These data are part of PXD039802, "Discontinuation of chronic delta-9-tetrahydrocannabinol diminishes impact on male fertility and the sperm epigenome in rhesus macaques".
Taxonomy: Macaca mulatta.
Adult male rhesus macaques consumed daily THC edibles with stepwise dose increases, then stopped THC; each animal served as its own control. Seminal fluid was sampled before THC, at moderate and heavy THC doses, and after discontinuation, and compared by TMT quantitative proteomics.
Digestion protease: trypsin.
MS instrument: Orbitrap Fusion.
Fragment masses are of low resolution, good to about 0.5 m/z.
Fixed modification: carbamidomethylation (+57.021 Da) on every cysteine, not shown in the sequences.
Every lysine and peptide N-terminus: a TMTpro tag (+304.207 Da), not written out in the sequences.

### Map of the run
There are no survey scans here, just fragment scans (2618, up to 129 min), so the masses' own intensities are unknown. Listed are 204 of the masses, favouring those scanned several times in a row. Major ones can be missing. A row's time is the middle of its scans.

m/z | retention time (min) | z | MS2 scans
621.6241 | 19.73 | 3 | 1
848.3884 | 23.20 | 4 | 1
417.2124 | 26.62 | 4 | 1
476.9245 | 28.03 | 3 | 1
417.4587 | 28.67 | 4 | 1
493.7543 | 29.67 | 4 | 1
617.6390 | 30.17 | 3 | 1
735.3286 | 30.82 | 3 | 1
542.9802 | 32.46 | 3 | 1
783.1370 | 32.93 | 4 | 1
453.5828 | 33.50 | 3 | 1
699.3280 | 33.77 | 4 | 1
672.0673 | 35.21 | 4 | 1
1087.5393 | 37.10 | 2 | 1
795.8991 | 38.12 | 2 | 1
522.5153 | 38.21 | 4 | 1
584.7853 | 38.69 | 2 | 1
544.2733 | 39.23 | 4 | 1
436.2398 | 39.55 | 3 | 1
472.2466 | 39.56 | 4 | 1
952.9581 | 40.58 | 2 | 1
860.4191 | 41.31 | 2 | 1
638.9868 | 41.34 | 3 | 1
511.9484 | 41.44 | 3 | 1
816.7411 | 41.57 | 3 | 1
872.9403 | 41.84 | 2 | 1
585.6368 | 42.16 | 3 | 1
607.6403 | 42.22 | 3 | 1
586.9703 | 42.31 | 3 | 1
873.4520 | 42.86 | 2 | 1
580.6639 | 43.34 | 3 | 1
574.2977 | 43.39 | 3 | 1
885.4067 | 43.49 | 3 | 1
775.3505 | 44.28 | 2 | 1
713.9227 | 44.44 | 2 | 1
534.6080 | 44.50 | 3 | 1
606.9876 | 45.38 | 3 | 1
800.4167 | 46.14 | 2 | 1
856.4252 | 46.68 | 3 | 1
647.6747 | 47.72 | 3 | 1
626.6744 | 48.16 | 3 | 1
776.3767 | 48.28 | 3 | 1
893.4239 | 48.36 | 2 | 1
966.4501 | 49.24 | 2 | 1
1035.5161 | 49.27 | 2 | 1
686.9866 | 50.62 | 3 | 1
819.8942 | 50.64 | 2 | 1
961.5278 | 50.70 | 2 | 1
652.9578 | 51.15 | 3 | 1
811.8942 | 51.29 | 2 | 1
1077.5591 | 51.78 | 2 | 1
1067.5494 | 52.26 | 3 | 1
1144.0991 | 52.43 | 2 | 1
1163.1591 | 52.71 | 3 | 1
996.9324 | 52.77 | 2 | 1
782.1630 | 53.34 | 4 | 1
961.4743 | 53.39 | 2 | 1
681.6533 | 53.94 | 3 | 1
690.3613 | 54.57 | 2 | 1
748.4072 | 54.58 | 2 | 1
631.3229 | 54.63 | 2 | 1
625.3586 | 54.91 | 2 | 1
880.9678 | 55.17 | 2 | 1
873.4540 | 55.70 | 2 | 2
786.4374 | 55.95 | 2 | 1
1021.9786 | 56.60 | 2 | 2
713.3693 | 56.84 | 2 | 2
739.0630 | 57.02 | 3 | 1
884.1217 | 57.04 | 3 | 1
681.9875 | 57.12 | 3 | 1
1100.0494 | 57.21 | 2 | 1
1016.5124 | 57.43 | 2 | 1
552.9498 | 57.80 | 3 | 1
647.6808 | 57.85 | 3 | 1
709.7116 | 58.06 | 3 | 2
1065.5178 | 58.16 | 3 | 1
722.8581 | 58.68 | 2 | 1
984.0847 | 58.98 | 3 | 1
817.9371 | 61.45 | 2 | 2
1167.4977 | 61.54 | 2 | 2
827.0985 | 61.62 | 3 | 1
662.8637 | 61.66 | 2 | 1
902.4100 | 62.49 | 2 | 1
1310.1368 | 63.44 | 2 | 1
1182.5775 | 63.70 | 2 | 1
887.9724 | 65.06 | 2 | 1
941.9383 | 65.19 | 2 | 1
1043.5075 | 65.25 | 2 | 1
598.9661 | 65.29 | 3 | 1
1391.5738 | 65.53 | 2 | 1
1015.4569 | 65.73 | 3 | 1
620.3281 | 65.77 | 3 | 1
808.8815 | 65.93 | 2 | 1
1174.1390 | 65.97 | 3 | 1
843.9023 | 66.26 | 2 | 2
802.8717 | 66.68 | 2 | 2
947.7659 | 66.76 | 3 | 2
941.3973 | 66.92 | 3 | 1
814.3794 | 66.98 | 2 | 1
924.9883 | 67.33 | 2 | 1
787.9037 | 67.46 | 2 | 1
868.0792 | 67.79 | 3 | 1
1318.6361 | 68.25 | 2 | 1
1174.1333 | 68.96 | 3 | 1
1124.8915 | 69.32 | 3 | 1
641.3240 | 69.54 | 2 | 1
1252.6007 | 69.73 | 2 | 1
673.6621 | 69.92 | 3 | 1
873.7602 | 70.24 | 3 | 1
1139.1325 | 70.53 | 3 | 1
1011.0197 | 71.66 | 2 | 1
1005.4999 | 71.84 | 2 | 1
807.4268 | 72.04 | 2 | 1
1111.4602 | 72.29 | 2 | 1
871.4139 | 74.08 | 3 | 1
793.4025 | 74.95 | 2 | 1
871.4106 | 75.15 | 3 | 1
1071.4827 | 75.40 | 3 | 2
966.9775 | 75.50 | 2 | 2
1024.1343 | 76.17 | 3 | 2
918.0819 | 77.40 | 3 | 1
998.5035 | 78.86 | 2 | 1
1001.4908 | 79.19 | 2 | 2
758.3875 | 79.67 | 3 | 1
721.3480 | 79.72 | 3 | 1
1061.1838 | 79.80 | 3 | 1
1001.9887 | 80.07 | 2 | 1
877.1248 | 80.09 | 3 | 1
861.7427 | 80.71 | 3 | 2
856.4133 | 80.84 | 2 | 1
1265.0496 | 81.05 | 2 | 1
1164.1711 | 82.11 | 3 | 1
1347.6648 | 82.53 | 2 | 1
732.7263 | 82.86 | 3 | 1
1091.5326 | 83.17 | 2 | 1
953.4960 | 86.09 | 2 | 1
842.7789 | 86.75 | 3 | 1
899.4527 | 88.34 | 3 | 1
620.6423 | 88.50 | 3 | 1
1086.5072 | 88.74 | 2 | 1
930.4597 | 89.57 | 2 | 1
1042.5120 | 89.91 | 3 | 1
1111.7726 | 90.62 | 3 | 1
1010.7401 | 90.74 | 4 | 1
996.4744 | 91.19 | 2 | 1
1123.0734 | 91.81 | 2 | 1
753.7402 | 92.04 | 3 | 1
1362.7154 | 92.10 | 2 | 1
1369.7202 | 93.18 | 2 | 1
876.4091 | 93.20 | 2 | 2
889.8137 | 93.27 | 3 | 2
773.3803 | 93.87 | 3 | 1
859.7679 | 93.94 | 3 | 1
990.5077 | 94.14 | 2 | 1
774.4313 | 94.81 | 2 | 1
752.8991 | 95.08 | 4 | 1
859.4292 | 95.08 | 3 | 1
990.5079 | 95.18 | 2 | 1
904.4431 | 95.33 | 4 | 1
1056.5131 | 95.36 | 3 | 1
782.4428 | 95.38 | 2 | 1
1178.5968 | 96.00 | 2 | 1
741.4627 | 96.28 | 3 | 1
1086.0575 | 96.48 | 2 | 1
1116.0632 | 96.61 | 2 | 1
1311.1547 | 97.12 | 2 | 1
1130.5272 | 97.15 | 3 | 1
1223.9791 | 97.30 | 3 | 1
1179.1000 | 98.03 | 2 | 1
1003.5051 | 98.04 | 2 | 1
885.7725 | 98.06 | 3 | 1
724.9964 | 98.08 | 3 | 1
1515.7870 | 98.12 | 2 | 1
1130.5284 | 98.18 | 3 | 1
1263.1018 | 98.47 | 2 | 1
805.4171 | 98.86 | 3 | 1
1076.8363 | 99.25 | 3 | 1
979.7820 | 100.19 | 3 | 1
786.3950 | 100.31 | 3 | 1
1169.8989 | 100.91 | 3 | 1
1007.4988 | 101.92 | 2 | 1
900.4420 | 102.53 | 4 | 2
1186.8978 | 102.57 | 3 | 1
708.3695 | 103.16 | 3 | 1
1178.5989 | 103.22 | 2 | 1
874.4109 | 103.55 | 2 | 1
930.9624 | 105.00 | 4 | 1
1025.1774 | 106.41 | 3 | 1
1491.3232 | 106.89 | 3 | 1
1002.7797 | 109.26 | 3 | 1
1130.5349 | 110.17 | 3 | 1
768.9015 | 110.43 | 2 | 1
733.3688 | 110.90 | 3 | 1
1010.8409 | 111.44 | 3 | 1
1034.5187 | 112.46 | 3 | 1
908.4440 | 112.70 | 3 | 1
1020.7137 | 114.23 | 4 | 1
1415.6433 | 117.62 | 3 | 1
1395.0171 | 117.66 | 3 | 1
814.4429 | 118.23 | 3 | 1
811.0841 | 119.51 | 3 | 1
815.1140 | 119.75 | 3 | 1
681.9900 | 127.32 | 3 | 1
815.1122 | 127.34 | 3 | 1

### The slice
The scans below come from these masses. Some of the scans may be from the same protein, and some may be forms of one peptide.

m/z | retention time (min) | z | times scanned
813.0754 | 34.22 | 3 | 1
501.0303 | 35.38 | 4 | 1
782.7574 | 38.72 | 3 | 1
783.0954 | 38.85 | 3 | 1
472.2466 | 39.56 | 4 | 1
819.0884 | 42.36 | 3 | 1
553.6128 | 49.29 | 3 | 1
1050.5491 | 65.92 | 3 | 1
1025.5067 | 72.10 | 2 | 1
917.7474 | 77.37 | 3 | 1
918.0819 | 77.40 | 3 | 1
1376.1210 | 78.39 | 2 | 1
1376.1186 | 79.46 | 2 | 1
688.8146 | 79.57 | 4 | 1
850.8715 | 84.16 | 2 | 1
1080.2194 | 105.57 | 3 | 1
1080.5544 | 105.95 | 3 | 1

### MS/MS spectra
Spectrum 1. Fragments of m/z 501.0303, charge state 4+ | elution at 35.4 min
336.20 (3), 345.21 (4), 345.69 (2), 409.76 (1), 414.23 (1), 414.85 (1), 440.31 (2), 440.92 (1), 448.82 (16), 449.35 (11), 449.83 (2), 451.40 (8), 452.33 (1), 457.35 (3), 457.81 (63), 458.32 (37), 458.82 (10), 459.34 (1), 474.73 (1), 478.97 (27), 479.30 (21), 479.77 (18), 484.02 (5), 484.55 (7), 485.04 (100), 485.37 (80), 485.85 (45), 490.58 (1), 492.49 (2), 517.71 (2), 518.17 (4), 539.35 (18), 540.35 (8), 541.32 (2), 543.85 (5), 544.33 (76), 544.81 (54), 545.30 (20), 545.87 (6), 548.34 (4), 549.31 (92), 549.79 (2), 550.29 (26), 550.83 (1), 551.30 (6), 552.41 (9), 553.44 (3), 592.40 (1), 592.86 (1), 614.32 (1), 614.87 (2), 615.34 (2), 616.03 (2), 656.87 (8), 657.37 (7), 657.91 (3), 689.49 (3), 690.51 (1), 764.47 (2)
Ion assignments:
| m/z | ion |
|---|---|
| 451.40 | y1 +K |
| 552.41 | y2 +T |
| 689.49 | y3 +H |
| 457.81 | y5^2 +PQ |
| 543.85 | y7^2 +GD |
| 485.04 | y10^3 +IRP |
| 549.31 | b2 +ED |
| 656.87 | b9^2 |
| 452.33 | y1 13C |
| 553.44 | y2 13C |
| 690.51 | y3 13C |
Leading candidate: EDIRPGDPQHTK, 99%
Source protein: Polypeptide N-acetylgalactosaminyltransferase (GALNT10, F7BKN0)

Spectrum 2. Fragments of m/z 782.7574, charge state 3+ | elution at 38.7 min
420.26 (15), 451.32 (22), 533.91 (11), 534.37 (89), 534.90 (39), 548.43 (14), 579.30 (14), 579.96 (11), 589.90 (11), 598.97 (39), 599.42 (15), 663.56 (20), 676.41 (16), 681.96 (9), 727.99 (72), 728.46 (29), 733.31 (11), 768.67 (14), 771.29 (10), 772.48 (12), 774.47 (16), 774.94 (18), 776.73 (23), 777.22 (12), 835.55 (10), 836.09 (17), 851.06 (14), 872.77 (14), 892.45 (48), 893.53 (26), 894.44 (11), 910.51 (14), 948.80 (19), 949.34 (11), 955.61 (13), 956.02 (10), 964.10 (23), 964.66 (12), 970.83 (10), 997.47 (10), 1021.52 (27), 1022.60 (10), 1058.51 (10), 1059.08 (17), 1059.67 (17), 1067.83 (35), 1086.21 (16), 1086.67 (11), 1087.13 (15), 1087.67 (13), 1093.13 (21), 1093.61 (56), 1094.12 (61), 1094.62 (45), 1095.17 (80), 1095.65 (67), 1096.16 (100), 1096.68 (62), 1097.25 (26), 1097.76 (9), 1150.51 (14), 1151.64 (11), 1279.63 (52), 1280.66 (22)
Ion assignments:
| m/z | ion |
|---|---|
| 451.32 | y1 +K |
| 970.83 | y3 +SK |
| 1067.83 | y4 +P |
| 534.37 | y4^2 |
| 598.97 | y5^2 +E |
| 663.56 | y6^2 +E |
| 727.99 | y7^2 +E |
| 836.09 | y9^2 +TD |
| 964.10 | y11^2 +QQ |
| 420.26 | b1 +D |
| 548.43 | b2 +Q |
| 676.41 | b3 +Q |
| 892.45 | b5 +TD |
| 1021.52 | b6 +E |
| 1150.51 | b7 +E |
| 1279.63 | b8 +E |
| 948.80 | b11^2 +PSK |
| 893.53 | b5 13C |
| 1022.60 | b6 13C |
| 1151.64 | b7 13C |
| 1280.66 | b8 13C |
Leading candidate: DQQTDEEEPSKK, 99%
Source protein: Membrane spanning 4-domains A14 (MS4A14, F6Q9P2)

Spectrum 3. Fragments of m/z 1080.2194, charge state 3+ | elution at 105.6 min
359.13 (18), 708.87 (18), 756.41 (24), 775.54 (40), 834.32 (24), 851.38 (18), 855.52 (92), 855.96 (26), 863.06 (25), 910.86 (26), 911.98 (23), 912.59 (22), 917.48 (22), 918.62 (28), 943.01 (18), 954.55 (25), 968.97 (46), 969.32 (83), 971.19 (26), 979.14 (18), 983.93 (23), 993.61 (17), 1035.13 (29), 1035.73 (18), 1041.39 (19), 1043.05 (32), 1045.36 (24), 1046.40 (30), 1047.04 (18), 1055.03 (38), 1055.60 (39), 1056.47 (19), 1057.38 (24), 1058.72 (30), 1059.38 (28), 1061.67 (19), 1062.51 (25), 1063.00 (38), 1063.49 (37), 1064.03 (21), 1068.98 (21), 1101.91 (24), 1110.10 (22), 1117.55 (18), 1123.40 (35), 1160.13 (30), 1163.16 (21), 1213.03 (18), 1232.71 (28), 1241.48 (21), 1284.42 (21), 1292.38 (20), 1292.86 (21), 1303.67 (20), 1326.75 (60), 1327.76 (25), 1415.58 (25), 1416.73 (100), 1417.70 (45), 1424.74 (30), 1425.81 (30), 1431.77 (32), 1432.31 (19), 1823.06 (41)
Ion assignments:
| m/z | ion |
|---|---|
| 359.13 | y3 +PSR |
| 834.32 | y7 |
| 1416.73 | y13 |
| 708.87 | y13^2 |
| 1232.71 | y23^2 |
| 775.54 | b4 |
| 1326.75 | b9 |
| 855.52 | b13^2 |
| 1823.06 | b14 +L |
| 1431.77 | b24-H2O^2 |
| 1327.76 | b9 13C |
| 1417.70 | y13 13C |
Leading candidate: LEDLPPEDLPSQALPVEGLSEQSMPSR, 60%
Source protein: Membrane spanning 4-domains A14 (MS4A14, F6Q9P2), if the peptide is right

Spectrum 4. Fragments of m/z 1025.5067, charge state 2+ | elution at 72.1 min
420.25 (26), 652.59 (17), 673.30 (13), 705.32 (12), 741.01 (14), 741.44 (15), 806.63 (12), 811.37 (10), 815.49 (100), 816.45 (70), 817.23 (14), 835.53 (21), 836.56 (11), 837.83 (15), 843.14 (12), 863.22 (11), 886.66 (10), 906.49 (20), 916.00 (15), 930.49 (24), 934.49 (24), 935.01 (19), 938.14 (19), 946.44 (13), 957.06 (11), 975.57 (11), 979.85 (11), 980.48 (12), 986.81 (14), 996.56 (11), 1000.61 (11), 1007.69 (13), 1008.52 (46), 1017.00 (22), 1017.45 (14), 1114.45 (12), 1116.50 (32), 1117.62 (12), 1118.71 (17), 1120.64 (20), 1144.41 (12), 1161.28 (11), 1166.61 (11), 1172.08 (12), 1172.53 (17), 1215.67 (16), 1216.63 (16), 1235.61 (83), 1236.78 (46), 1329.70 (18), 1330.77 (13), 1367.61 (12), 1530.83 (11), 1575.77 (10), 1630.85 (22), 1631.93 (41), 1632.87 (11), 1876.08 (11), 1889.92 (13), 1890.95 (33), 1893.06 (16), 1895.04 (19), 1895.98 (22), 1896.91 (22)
Ion assignments:
| m/z | ion |
|---|---|
| 815.49 | y7 |
| 930.49 | y8 +D |
| 1116.50 | y10 +GE |
| 1215.67 | y11 +V |
| 1329.70 | y12 +N |
| 1630.85 | y15 +TSL |
| 420.25 | b1 +D |
| 835.53 | b5 |
| 934.49 | b6 +V |
| 1120.64 | b8 +GE |
| 1235.61 | b9 +D |
| 1876.08 | b15 |
| 906.49 | a6 |
| 836.56 | b5 13C |
| 1117.62 | y10 13C |
| 1236.78 | b9 13C |
| 1330.77 | y12 13C |
Leading candidate: DTSLNVGEDYGVSAYR, 99%
Source protein: Solute carrier family 15 member 2 (SLC15A2, Q6WFZ7)

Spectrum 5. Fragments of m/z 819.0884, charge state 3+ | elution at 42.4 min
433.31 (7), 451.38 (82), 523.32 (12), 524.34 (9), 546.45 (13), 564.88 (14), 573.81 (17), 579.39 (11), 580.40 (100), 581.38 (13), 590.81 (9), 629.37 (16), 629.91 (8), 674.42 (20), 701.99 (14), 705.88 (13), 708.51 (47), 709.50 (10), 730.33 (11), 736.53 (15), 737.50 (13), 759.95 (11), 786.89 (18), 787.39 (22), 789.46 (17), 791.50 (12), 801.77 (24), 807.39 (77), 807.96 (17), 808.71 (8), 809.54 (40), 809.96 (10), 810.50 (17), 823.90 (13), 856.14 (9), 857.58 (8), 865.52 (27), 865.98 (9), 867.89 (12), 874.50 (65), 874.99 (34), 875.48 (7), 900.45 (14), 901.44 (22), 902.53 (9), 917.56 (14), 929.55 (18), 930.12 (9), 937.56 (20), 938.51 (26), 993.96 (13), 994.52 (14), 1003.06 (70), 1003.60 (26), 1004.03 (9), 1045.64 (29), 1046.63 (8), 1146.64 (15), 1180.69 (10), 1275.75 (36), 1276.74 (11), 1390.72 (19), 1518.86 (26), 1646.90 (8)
Ion assignments:
| m/z | ion |
|---|---|
| 451.38 | y1 +K |
| 580.40 | y2 +E |
| 708.51 | y3 +Q |
| 809.54 | y4 +T |
| 937.56 | y5 +Q |
| 1180.69 | y7 +DQ |
| 590.81 | y7^2 |
| 705.88 | y9^2 +TE |
| 433.31 | b1 +Q |
| 546.45 | b2 +I |
| 674.42 | b3 +Q |
| 789.46 | b4 +D |
| 917.56 | b5 +Q |
| 1045.64 | b6 +Q |
| 1146.64 | b7 +T |
| 573.81 | b7^2 |
| 1275.75 | b8 +E |
| 1390.72 | b9 +D |
| 1518.86 | b10 +Q |
| 759.95 | b10^2 |
| 1646.90 | b11 +Q |
| 823.90 | b11^2 |
| 874.50 | b12^2 +T |
| 938.51 | b13^2 +Q |
| 1003.06 | b14^2 +E |
| 791.50 | y4-H2O |
| 900.45 | b5-NH3 |
| 564.88 | b7-H2O^2 |
| 629.37 | b8-H2O^2 |
| 865.52 | b12-H2O^2 |
| 929.55 | b13-H2O^2 |
| 581.38 | y2 13C |
| 709.50 | y3 13C |
| 1046.63 | b6 13C |
| 1276.74 | b8 13C |
Leading candidate: QIQDQQTEDQQTQEK, 99%
Source protein: Membrane spanning 4-domains A14 (MS4A14, F6Q9P2)

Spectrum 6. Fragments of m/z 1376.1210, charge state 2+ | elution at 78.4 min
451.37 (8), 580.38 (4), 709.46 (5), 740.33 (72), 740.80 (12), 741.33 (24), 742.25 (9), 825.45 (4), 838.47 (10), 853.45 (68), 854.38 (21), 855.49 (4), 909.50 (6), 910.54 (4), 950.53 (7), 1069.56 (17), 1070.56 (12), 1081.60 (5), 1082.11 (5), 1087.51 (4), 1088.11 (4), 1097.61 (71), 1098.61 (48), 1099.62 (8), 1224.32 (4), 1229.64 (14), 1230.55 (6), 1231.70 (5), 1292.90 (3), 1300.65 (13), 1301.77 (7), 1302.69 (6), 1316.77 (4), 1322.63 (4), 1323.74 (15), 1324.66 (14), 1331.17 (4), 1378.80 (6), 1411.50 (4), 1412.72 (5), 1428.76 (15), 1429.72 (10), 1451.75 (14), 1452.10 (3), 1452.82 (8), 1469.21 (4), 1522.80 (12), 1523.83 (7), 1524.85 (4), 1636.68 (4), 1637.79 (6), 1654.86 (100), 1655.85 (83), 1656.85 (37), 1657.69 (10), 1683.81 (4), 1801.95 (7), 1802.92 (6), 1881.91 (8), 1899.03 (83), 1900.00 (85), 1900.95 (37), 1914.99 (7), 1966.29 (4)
Ion assignments:
| m/z | ion |
|---|---|
| 451.37 | y1 +K |
| 580.38 | y2 +E |
| 709.46 | y3 +E |
| 838.47 | y4 +E |
| 909.50 | y5 +A |
| 1229.64 | y7 +CC |
| 1300.65 | y8 +A |
| 1428.76 | y9 +Q |
| 1654.86 | y11 +PE |
| 1801.95 | y12 +F |
| 1899.03 | y13 +P |
| 740.33 | b3 +CCD |
| 853.45 | b4 +L |
| 950.53 | b5 +P |
| 1097.61 | b6 +F |
| 1323.74 | b8 +PE |
| 1451.75 | b9 +Q |
| 1522.80 | b10 +A |
| 1637.79 | y11-NH3 |
| 1881.91 | y13-NH3 |
| 825.45 | a4 |
| 1069.56 | y6 or a6 |
| 854.38 | b4 13C |
| 910.54 | y5 13C |
| 1098.61 | b6 13C |
| 1230.55 | y7 13C |
| 1301.77 | y8 13C |
| 1324.66 | b8 13C |
| 1429.72 | y9 13C |
| 1523.83 | b10 13C |
| 1655.85 | y11 13C |
| 1802.92 | y12 13C |
| 1900.00 | y13 13C |
Leading candidate: CCDLPFPEQACCAEEEK, 99%
Source protein: Extracellular matrix protein 1 (ECM1, A0A5K1UPK1)

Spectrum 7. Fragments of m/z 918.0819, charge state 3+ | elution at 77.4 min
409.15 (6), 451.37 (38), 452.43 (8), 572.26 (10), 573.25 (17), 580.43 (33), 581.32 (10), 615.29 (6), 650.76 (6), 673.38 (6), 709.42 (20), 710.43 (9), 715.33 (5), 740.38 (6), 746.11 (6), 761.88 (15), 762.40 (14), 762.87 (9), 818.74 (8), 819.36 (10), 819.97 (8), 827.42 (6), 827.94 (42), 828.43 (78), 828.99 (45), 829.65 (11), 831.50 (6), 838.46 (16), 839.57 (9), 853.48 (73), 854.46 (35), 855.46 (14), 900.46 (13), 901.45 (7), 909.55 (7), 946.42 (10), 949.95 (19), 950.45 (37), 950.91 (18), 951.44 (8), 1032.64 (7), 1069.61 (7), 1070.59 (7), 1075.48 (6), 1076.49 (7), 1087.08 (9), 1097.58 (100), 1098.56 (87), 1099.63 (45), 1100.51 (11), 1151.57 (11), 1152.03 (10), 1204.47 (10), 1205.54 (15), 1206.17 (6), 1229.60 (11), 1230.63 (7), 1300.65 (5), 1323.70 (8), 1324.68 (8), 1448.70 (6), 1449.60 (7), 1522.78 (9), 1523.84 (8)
Ion assignments:
| m/z | ion |
|---|---|
| 451.37 | y1 +K |
| 580.43 | y2 +E |
| 709.42 | y3 +E |
| 838.46 | y4 +E |
| 909.55 | y5 +A |
| 1069.61 | y6 +C |
| 1229.60 | y7 +C |
| 615.29 | y7^2 |
| 1300.65 | y8 +A |
| 650.76 | y8^2 |
| 827.94 | y11^2 +PEQ |
| 949.95 | y13^2 +PF |
| 740.38 | b3 +CCD |
| 853.48 | b4 +L |
| 950.45 | b5 +P |
| 1097.58 | b6 +F |
| 1323.70 | b8 +PE |
| 1522.78 | b10 +QA |
| 761.88 | b10^2 |
| 819.36 | y11-NH3^2 or y11-H2O^2 |
| 452.43 | y1 13C |
| 581.32 | y2 13C |
| 710.43 | y3 13C |
| 839.57 | y4 13C |
| 854.46 | b4 13C |
| 1098.56 | b6 13C |
| 1230.63 | y7 13C |
| 1324.68 | b8 13C |
| 1523.84 | b10 13C |
Leading candidate: CCDLPFPEQACCAEEEK with an M+1 precursor, 85%
Source protein: Extracellular matrix protein 1 (ECM1, A0A5K1UPK1)

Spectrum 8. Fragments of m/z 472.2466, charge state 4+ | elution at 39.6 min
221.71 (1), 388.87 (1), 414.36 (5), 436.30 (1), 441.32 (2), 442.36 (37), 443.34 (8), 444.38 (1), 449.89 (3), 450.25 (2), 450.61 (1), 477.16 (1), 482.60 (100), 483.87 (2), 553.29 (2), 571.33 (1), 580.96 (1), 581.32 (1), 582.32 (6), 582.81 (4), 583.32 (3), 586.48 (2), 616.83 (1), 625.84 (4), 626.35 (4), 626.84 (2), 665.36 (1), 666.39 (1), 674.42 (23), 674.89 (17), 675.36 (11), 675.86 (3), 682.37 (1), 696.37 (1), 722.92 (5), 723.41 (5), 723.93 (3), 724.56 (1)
Ion assignments:
| m/z | ion |
|---|---|
| 582.32 | y9^2 |
| 625.84 | y10^2 +S |
| 674.42 | y11^2 +P |
| 722.92 | y12^2 +P |
| 482.60 | y12^3 |
| 442.36 | b1 +H |
| 723.41 | b4 +PPS |
| 414.36 | a1 |
| 443.34 | b1 13C |
Leading candidate: HPPSPIRDECFAR, 99%
Source protein: Extracellular matrix protein 1 (ECM1, A0A5K1UPK1)

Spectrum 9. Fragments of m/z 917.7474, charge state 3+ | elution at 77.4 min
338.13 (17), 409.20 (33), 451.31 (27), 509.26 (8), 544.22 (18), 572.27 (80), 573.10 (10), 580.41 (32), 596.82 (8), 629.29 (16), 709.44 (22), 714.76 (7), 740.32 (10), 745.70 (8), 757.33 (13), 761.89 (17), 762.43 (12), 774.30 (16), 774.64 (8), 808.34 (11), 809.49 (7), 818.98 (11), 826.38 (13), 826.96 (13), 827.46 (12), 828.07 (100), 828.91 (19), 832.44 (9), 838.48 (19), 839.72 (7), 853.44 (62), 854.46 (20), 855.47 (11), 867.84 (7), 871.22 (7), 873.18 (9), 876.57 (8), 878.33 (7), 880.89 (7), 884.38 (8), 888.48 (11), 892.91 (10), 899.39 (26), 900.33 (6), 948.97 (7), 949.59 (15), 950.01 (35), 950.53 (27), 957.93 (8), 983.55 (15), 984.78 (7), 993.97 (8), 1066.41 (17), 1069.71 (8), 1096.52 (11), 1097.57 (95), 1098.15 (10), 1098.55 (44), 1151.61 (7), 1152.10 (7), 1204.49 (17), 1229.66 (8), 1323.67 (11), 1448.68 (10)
Same neutral mass as scan 6, at another charge. Recurring here: scan 6's b5, b6, b8, y1, y2, y3, y4 and y7.
Ion assignments:
| m/z | ion |
|---|---|
| 451.31 | y1 +K |
| 580.41 | y2 +E |
| 709.44 | y3 +E |
| 838.48 | y4 +E |
| 1229.66 | y7 +CCA |
| 714.76 | y9^2 +QA |
| 828.07 | y11^2 +PE |
| 950.01 | y13^2 +PF |
| 740.32 | b3 +CCD |
| 853.44 | b4 +L |
| 950.53 | b5 +P |
| 1097.57 | b6 +F |
| 1323.67 | b8 +PE |
| 761.89 | b10^2 +QA |
| 818.98 | y11-H2O^2 |
| 854.46 | b4 13C |
Leading candidate: CCDLPFPEQACCAEEEK, 99%
Source protein: Extracellular matrix protein 1 (ECM1, A0A5K1UPK1)

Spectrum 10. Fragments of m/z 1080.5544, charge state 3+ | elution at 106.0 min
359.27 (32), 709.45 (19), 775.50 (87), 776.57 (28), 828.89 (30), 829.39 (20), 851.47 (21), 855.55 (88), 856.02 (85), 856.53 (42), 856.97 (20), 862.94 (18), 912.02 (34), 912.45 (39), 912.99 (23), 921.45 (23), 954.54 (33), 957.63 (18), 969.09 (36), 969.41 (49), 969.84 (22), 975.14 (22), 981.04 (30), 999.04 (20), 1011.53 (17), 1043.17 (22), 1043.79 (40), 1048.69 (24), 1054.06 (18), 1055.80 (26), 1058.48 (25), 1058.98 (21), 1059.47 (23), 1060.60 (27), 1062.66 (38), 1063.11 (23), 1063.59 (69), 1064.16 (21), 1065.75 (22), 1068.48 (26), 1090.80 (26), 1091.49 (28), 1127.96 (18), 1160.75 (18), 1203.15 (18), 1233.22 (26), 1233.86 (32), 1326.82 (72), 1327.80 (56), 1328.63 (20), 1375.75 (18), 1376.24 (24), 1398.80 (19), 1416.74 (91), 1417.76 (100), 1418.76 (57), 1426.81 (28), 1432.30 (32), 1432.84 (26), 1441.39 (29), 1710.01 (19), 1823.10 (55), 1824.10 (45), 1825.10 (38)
Ion assignments:
| m/z | ion |
|---|---|
| 359.27 | y3 +PSR |
| 921.45 | y8 |
| 1091.49 | y10 +GL |
| 1416.74 | y13 +PVE |
| 775.50 | b4 |
| 969.41 | b6 +PP |
| 1326.82 | b9 +EDL |
| 1710.01 | b13 |
| 855.55 | b13^2 |
| 1823.10 | b14 +L |
| 912.45 | b14^2 |
| 1203.15 | b20^2 |
| 1065.75 | b17-H2O^2 |
| 776.57 | b4 13C |
| 1327.80 | b9 13C |
| 1417.76 | y13 13C |
| 1824.10 | b14 13C |
Leading candidate: LEDLPPEDLPSQALPVEGLSEQSMPSR with an M+1 precursor, 80%; or LEDLPPEDLPSQ[Deamidated]ALPVEGLSEQSMPSR, 5%
The extra dalton could be deamidation or an isotope peak.
Source protein: Membrane spanning 4-domains A14 (MS4A14, F6Q9P2)

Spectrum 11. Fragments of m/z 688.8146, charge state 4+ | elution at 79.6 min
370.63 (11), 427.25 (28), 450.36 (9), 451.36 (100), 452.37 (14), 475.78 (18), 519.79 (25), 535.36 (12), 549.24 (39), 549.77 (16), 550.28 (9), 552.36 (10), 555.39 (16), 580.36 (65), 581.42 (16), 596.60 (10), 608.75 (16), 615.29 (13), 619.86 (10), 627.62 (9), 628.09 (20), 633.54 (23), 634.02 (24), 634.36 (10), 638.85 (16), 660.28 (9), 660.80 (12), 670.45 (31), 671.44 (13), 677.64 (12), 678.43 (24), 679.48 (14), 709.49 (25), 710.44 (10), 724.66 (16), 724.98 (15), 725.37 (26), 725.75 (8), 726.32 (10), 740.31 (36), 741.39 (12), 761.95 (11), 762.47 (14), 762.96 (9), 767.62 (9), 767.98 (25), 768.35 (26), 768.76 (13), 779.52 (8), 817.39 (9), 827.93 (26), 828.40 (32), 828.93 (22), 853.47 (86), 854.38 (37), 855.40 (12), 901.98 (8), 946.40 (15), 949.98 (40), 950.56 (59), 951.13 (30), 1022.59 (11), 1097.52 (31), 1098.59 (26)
Ion assignments:
| m/z | ion |
|---|---|
| 451.36 | y1 +K |
| 580.36 | y2 +E |
| 709.49 | y3 +E |
| 779.52 | y10^2 |
| 827.93 | y11^2 +P |
| 949.98 | y13^2 +PF |
| 740.31 | b3 +CCD |
| 853.47 | b4 +L |
| 1097.52 | b6 +PF |
| 549.24 | b6^2 |
| 761.95 | b10^2 |
| 452.37 | y1 13C |
| 581.42 | y2 13C |
| 710.44 | y3 13C |
| 741.39 | b3 13C |
| 854.38 | b4 13C |
| 1098.59 | b6 13C |
Leading candidate: CCDLPFPEQACCAEEEK with an M+1 precursor, 99%
Source protein: Extracellular matrix protein 1 (ECM1, A0A5K1UPK1)

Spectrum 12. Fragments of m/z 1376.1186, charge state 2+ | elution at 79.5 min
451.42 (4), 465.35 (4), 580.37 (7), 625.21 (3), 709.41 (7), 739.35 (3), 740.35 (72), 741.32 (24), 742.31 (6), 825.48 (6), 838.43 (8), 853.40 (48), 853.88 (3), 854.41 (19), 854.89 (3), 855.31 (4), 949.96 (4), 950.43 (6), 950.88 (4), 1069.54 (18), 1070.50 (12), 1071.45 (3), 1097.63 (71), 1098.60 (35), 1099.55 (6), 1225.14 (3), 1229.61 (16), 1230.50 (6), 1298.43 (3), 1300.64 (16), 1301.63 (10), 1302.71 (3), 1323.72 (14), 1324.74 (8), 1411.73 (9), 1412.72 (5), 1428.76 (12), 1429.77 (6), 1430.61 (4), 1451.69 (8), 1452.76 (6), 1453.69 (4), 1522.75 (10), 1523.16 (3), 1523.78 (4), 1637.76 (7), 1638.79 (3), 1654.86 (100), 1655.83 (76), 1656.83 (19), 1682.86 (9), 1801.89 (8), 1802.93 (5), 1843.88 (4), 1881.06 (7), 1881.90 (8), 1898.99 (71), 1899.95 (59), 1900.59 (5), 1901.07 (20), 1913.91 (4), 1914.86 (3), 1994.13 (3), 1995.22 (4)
The same neutral mass as scan 9, in a different charge state, but 2 min later. Recurring here: that scan's b6, b8, y1, y2, y3, y4, y7 and y13^2.
Ion assignments:
| m/z | ion |
|---|---|
| 451.42 | y1 +K |
| 580.37 | y2 +E |
| 709.41 | y3 +E |
| 838.43 | y4 +E |
| 1069.54 | y6 +CA |
| 1229.61 | y7 +C |
| 1300.64 | y8 +A |
| 1428.76 | y9 +Q |
| 1654.86 | y11 +PE |
| 1801.89 | y12 +F |
| 1898.99 | y13 +P |
| 949.96 | y13^2 |
| 465.35 | b1 +C |
| 625.21 | b2 +C |
| 740.35 | b3 +D |
| 853.40 | b4 +L |
| 950.43 | b5 +P |
| 1097.63 | b6 +F |
| 1323.72 | b8 +PE |
| 1451.69 | b9 +Q |
| 1522.75 | b10 +A |
| 1682.86 | b11 +C |
| 1913.91 | b13 +CA |
| 1411.73 | y9-NH3 |
| 1637.76 | y11-NH3 |
| 1881.06 | y13-H2O |
| 1994.13 | y14-H2O |
| 825.48 | a4 |
| 741.32 | b3 13C |
| 1070.50 | y6 13C |
| 1098.60 | b6 13C |
| 1230.50 | y7 13C |
| 1301.63 | y8 13C |
| 1324.74 | b8 13C |
| 1412.72 | y9-NH3 13C |
| 1429.77 | y9 13C |
| 1452.76 | b9 13C |
| 1638.79 | y11-NH3 13C |
| 1655.83 | y11 13C |
| 1802.93 | y12 13C |
| 1899.95 | y13 13C |
| 1914.86 | b13 13C |
| 1995.22 | y14-H2O 13C |
Leading candidate: CCDLPFPEQACCAEEEK, 99%
Source protein: Extracellular matrix protein 1 (ECM1, A0A5K1UPK1)

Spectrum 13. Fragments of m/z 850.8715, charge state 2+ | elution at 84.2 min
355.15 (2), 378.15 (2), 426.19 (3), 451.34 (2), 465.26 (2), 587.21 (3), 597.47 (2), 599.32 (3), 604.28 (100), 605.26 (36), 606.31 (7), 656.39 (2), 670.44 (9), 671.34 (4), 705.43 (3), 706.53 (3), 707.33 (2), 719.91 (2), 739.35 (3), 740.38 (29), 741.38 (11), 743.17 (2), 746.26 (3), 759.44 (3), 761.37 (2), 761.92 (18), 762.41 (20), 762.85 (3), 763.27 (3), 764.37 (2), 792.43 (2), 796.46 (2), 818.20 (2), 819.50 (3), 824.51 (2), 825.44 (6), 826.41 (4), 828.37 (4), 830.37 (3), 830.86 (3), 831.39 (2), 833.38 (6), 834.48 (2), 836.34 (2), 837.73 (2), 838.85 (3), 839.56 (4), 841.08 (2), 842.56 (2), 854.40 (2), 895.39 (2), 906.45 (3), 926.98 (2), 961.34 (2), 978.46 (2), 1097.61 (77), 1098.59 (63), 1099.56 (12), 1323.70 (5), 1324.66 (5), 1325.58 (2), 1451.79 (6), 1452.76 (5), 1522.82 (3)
Compared with scan 9, the neutral mass is about 1050.49 Da lighter. The peaks in common include that scan's b3, b6 and b8.
Ion assignments:
| m/z | ion |
|---|---|
| 378.15 | y3 +QAC |
| 604.28 | y5 +PE |
| 740.38 | b3 +CCD |
| 1097.61 | b6 +LPF |
| 1323.70 | b8 +PE |
| 1451.79 | b9 +Q |
| 1522.82 | b10 +A |
| 587.21 | y5-NH3 |
| 830.37 | y7-H2O |
| 825.44 | a4 |
| 605.26 | y5 13C |
| 741.38 | b3 13C |
| 1098.59 | b6 13C |
| 1324.66 | b8 13C |
| 1452.76 | b9 13C |
Leading candidate: CCDLPFPEQAC, 99%
Source protein: Extracellular matrix protein 1 (ECM1, A0A5K1UPK1)

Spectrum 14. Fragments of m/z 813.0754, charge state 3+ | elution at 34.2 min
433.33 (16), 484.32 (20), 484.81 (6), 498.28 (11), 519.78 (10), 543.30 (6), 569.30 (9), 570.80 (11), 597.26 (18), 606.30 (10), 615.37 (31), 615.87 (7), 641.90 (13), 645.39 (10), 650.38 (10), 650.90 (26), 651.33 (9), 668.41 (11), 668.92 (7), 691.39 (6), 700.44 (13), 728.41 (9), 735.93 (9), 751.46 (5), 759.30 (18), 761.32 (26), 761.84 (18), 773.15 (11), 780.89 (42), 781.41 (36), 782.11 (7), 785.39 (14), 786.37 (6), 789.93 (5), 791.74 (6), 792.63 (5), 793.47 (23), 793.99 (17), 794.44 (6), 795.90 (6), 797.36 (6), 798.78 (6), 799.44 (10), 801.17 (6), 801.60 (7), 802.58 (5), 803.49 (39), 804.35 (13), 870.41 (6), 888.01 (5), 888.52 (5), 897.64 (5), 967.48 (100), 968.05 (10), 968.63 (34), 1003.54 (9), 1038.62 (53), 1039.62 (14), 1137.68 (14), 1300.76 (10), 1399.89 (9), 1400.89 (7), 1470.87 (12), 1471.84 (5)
Ion assignments:
| m/z | ion |
|---|---|
| 543.30 | y5 |
| 728.41 | y7 +GQ |
| 799.44 | y8 +A |
| 870.41 | y9 +A |
| 967.48 | y10 +P |
| 484.32 | y10^2 |
| 1038.62 | y11 +A |
| 519.78 | y11^2 |
| 1137.68 | y12 +V |
| 569.30 | y12^2 |
| 668.92 | y15^2 +GAA |
| 433.33 | b1 +Q |
| 645.39 | b3 +PD |
| 803.49 | b5 +GT |
| 615.37 | b11^2 |
| 1300.76 | b12 +A |
| 650.90 | b12^2 |
| 1399.89 | b13 +V |
| 700.44 | b13^2 |
| 1470.87 | b14 +A |
| 735.93 | b14^2 |
| 781.41 | y8-H2O |
| 888.01 | y21-H2O^2 |
| 785.39 | b5-H2O |
| 641.90 | b12-H2O^2 |
| 691.39 | b13-H2O^2 |
| 804.35 | b5 13C |
| 1039.62 | y11 13C |
| 1400.89 | b13 13C |
| 1471.84 | b14 13C |
Leading candidate: QPDGTPGGSGAAVAPAAGQGSHSR, 90%
Source protein: Polypeptide N-acetylgalactosaminyltransferase (GALNT10, F7BKN0)

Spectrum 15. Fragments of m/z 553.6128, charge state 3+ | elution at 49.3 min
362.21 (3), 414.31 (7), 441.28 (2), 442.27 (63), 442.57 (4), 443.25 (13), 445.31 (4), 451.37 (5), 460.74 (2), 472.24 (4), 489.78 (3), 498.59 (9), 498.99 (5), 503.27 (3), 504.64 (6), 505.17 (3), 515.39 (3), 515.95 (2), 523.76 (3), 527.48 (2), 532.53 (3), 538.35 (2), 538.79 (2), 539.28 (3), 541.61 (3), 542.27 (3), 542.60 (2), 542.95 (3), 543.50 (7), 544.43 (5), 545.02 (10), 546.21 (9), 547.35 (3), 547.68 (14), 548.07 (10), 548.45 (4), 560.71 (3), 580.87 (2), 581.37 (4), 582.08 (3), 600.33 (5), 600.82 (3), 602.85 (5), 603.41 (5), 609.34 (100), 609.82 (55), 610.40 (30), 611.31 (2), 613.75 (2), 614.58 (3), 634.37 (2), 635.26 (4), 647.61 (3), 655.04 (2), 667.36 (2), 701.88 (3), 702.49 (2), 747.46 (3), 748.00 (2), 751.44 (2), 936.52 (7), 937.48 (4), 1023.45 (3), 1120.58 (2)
Ion assignments:
| m/z | ion |
|---|---|
| 936.52 | y7 |
| 1023.45 | y8 +S |
| 1120.58 | y9 +P |
| 609.34 | y10^2 +P |
| 442.27 | b1 +H |
| 539.28 | b2 +P |
| 747.46 | b10^2 |
| 498.59 | b10^3 |
| 414.31 | a1 |
| 547.68 | precursor-H2O^3 |
| 937.48 | y7 13C |
Leading candidate: HPPSPIRDECF, 99%
Source protein: Extracellular matrix protein 1 (ECM1, A0A5K1UPK1)

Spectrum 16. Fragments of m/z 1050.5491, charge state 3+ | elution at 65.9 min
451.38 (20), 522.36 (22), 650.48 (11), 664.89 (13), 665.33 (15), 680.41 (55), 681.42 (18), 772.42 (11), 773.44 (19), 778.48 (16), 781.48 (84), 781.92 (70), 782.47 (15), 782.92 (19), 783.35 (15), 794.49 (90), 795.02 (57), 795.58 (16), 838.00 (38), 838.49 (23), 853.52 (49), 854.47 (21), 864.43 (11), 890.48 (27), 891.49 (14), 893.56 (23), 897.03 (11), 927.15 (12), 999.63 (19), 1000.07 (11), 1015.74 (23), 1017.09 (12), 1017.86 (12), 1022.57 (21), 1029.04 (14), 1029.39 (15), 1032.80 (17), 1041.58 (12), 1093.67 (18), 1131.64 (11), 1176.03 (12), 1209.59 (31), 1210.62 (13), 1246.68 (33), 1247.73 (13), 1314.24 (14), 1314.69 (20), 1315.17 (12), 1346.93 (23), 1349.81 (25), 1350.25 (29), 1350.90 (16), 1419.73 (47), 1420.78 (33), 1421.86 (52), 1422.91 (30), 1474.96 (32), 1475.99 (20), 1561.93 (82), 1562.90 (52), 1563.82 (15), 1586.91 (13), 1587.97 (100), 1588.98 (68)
Ion assignments:
| m/z | ion |
|---|---|
| 451.38 | y1 +K |
| 522.36 | y2 +A |
| 650.48 | y3 +Q |
| 778.48 | y4 +Q |
| 893.56 | y5 +D |
| 1022.57 | y6 +E |
| 1093.67 | y7 +A |
| 1349.81 | y9 +QQ |
| 1561.93 | y11 +PD |
| 781.48 | y11^2 |
| 838.00 | y12^2 +L |
| 1017.09 | y15^2 +TEQ |
| 1131.64 | y17^2 +QT |
| 1015.74 | b6 |
| 1346.93 | b9 +TTE |
| 1474.96 | b10 +Q |
| 1587.97 | b11 +L |
| 794.49 | b11^2 |
| 1314.24 | b20^2 |
| 1475.99 | b10 13C |
| 1562.90 | y11 13C |
| 1588.98 | b11 13C |
Leading candidate: QVQLNQTTEQLPDQQAEDQQAK with an M+1 precursor, 55%; or QVQLNQTTEQLPDQQ[Deamidated]AEDQQAK, 10%; or QVQLNQTTEQLPDQ[Deamidated]QAEDQQAK, 10%; or QVQLN[Deamidated]QTTEQLPDQQAEDQQAK, 5%
Source protein: Membrane spanning 4-domains A14 (MS4A14, F6Q9P2), if the peptide is right

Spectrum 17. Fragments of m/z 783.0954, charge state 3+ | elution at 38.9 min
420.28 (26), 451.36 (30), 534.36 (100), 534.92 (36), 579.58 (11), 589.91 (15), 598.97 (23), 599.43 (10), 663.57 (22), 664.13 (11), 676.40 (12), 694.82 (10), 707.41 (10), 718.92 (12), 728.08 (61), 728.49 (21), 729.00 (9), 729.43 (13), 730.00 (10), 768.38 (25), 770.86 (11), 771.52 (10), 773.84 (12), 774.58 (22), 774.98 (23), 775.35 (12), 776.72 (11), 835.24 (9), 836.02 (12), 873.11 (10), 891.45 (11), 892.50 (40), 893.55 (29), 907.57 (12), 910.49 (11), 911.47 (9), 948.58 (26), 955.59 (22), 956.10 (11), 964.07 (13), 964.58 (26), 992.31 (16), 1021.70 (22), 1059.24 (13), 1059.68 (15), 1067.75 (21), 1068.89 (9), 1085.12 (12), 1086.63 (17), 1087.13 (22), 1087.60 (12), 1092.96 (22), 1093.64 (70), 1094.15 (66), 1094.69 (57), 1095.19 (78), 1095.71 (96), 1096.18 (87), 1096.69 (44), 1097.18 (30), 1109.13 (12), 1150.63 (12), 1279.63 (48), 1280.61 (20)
Ion assignments:
| m/z | ion |
|---|---|
| 451.36 | y1 +K |
| 1067.75 | y4 +PSK |
| 534.36 | y4^2 |
| 598.97 | y5^2 +E |
| 663.57 | y6^2 +E |
| 728.08 | y7^2 +E |
| 836.02 | y9^2 +TD |
| 964.07 | y11^2 +QQ |
| 420.28 | b1 +D |
| 676.40 | b3 +QQ |
| 892.50 | b5 +TD |
| 1150.63 | b7 +EE |
| 1279.63 | b8 +E |
| 948.58 | b11^2 +PSK |
| 893.55 | b5 13C |
| 1068.89 | y4 13C |
| 1280.61 | b8 13C |
Leading candidate: DQQTDEEEPSKK with an M+1 precursor, 99%
Source protein: Membrane spanning 4-domains A14 (MS4A14, F6Q9P2)

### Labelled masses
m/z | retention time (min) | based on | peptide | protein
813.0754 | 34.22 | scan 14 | QPDGTPGGSGAAVAPAAGQGSHSR | GALNT10
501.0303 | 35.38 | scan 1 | EDIRPGDPQHTK | GALNT10
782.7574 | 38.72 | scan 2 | DQQTDEEEPSKK | MS4A14
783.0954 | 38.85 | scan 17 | DQQTDEEEPSKK with an M+1 precursor | MS4A14
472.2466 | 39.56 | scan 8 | HPPSPIRDECFAR | ECM1
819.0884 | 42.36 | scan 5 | QIQDQQTEDQQTQEK | MS4A14
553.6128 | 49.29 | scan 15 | HPPSPIRDECF | ECM1
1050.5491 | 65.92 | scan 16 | QVQLNQTTEQLPDQQAEDQQAK with an M+1 precursor (uncertain) | MS4A14, if the peptide is right
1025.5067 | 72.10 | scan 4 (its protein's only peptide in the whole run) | DTSLNVGEDYGVSAYR | SLC15A2 (rests on one peptide)
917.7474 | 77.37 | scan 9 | CCDLPFPEQACCAEEEK | ECM1
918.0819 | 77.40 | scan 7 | CCDLPFPEQACCAEEEK with an M+1 precursor | ECM1
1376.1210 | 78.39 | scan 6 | CCDLPFPEQACCAEEEK | ECM1
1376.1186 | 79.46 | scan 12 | CCDLPFPEQACCAEEEK | ECM1
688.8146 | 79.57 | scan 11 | CCDLPFPEQACCAEEEK with an M+1 precursor | ECM1
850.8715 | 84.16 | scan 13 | CCDLPFPEQAC | ECM1
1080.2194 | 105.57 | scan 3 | LEDLPPEDLPSQALPVEGLSEQSMPSR (uncertain) | MS4A14, if the peptide is right
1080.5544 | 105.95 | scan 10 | LEDLPPEDLPSQALPVEGLSEQSMPSR with an M+1 precursor (uncertain) | MS4A14

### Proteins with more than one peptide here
- Scans 1 and 14: 2 peptides of Polypeptide N-acetylgalactosaminyltransferase (GALNT10, F7BKN0). These scans cover residues 35-58 and 509-520 of its 603 residues.
- Scans 2, 5, 10 and 17: 3 peptides of Membrane spanning 4-domains A14 (MS4A14, F6Q9P2). These scans cover residues 347-373 and 623-649 of its 879 residues. Scans 3 and 16 may belong here too.
- Scans 6, 7, 8, 9, 11, 12, 13 and 15: 4 peptides of Extracellular matrix protein 1 (ECM1, A0A5K1UPK1). These scans cover residues 413-425 and 476-492 of its 567 residues.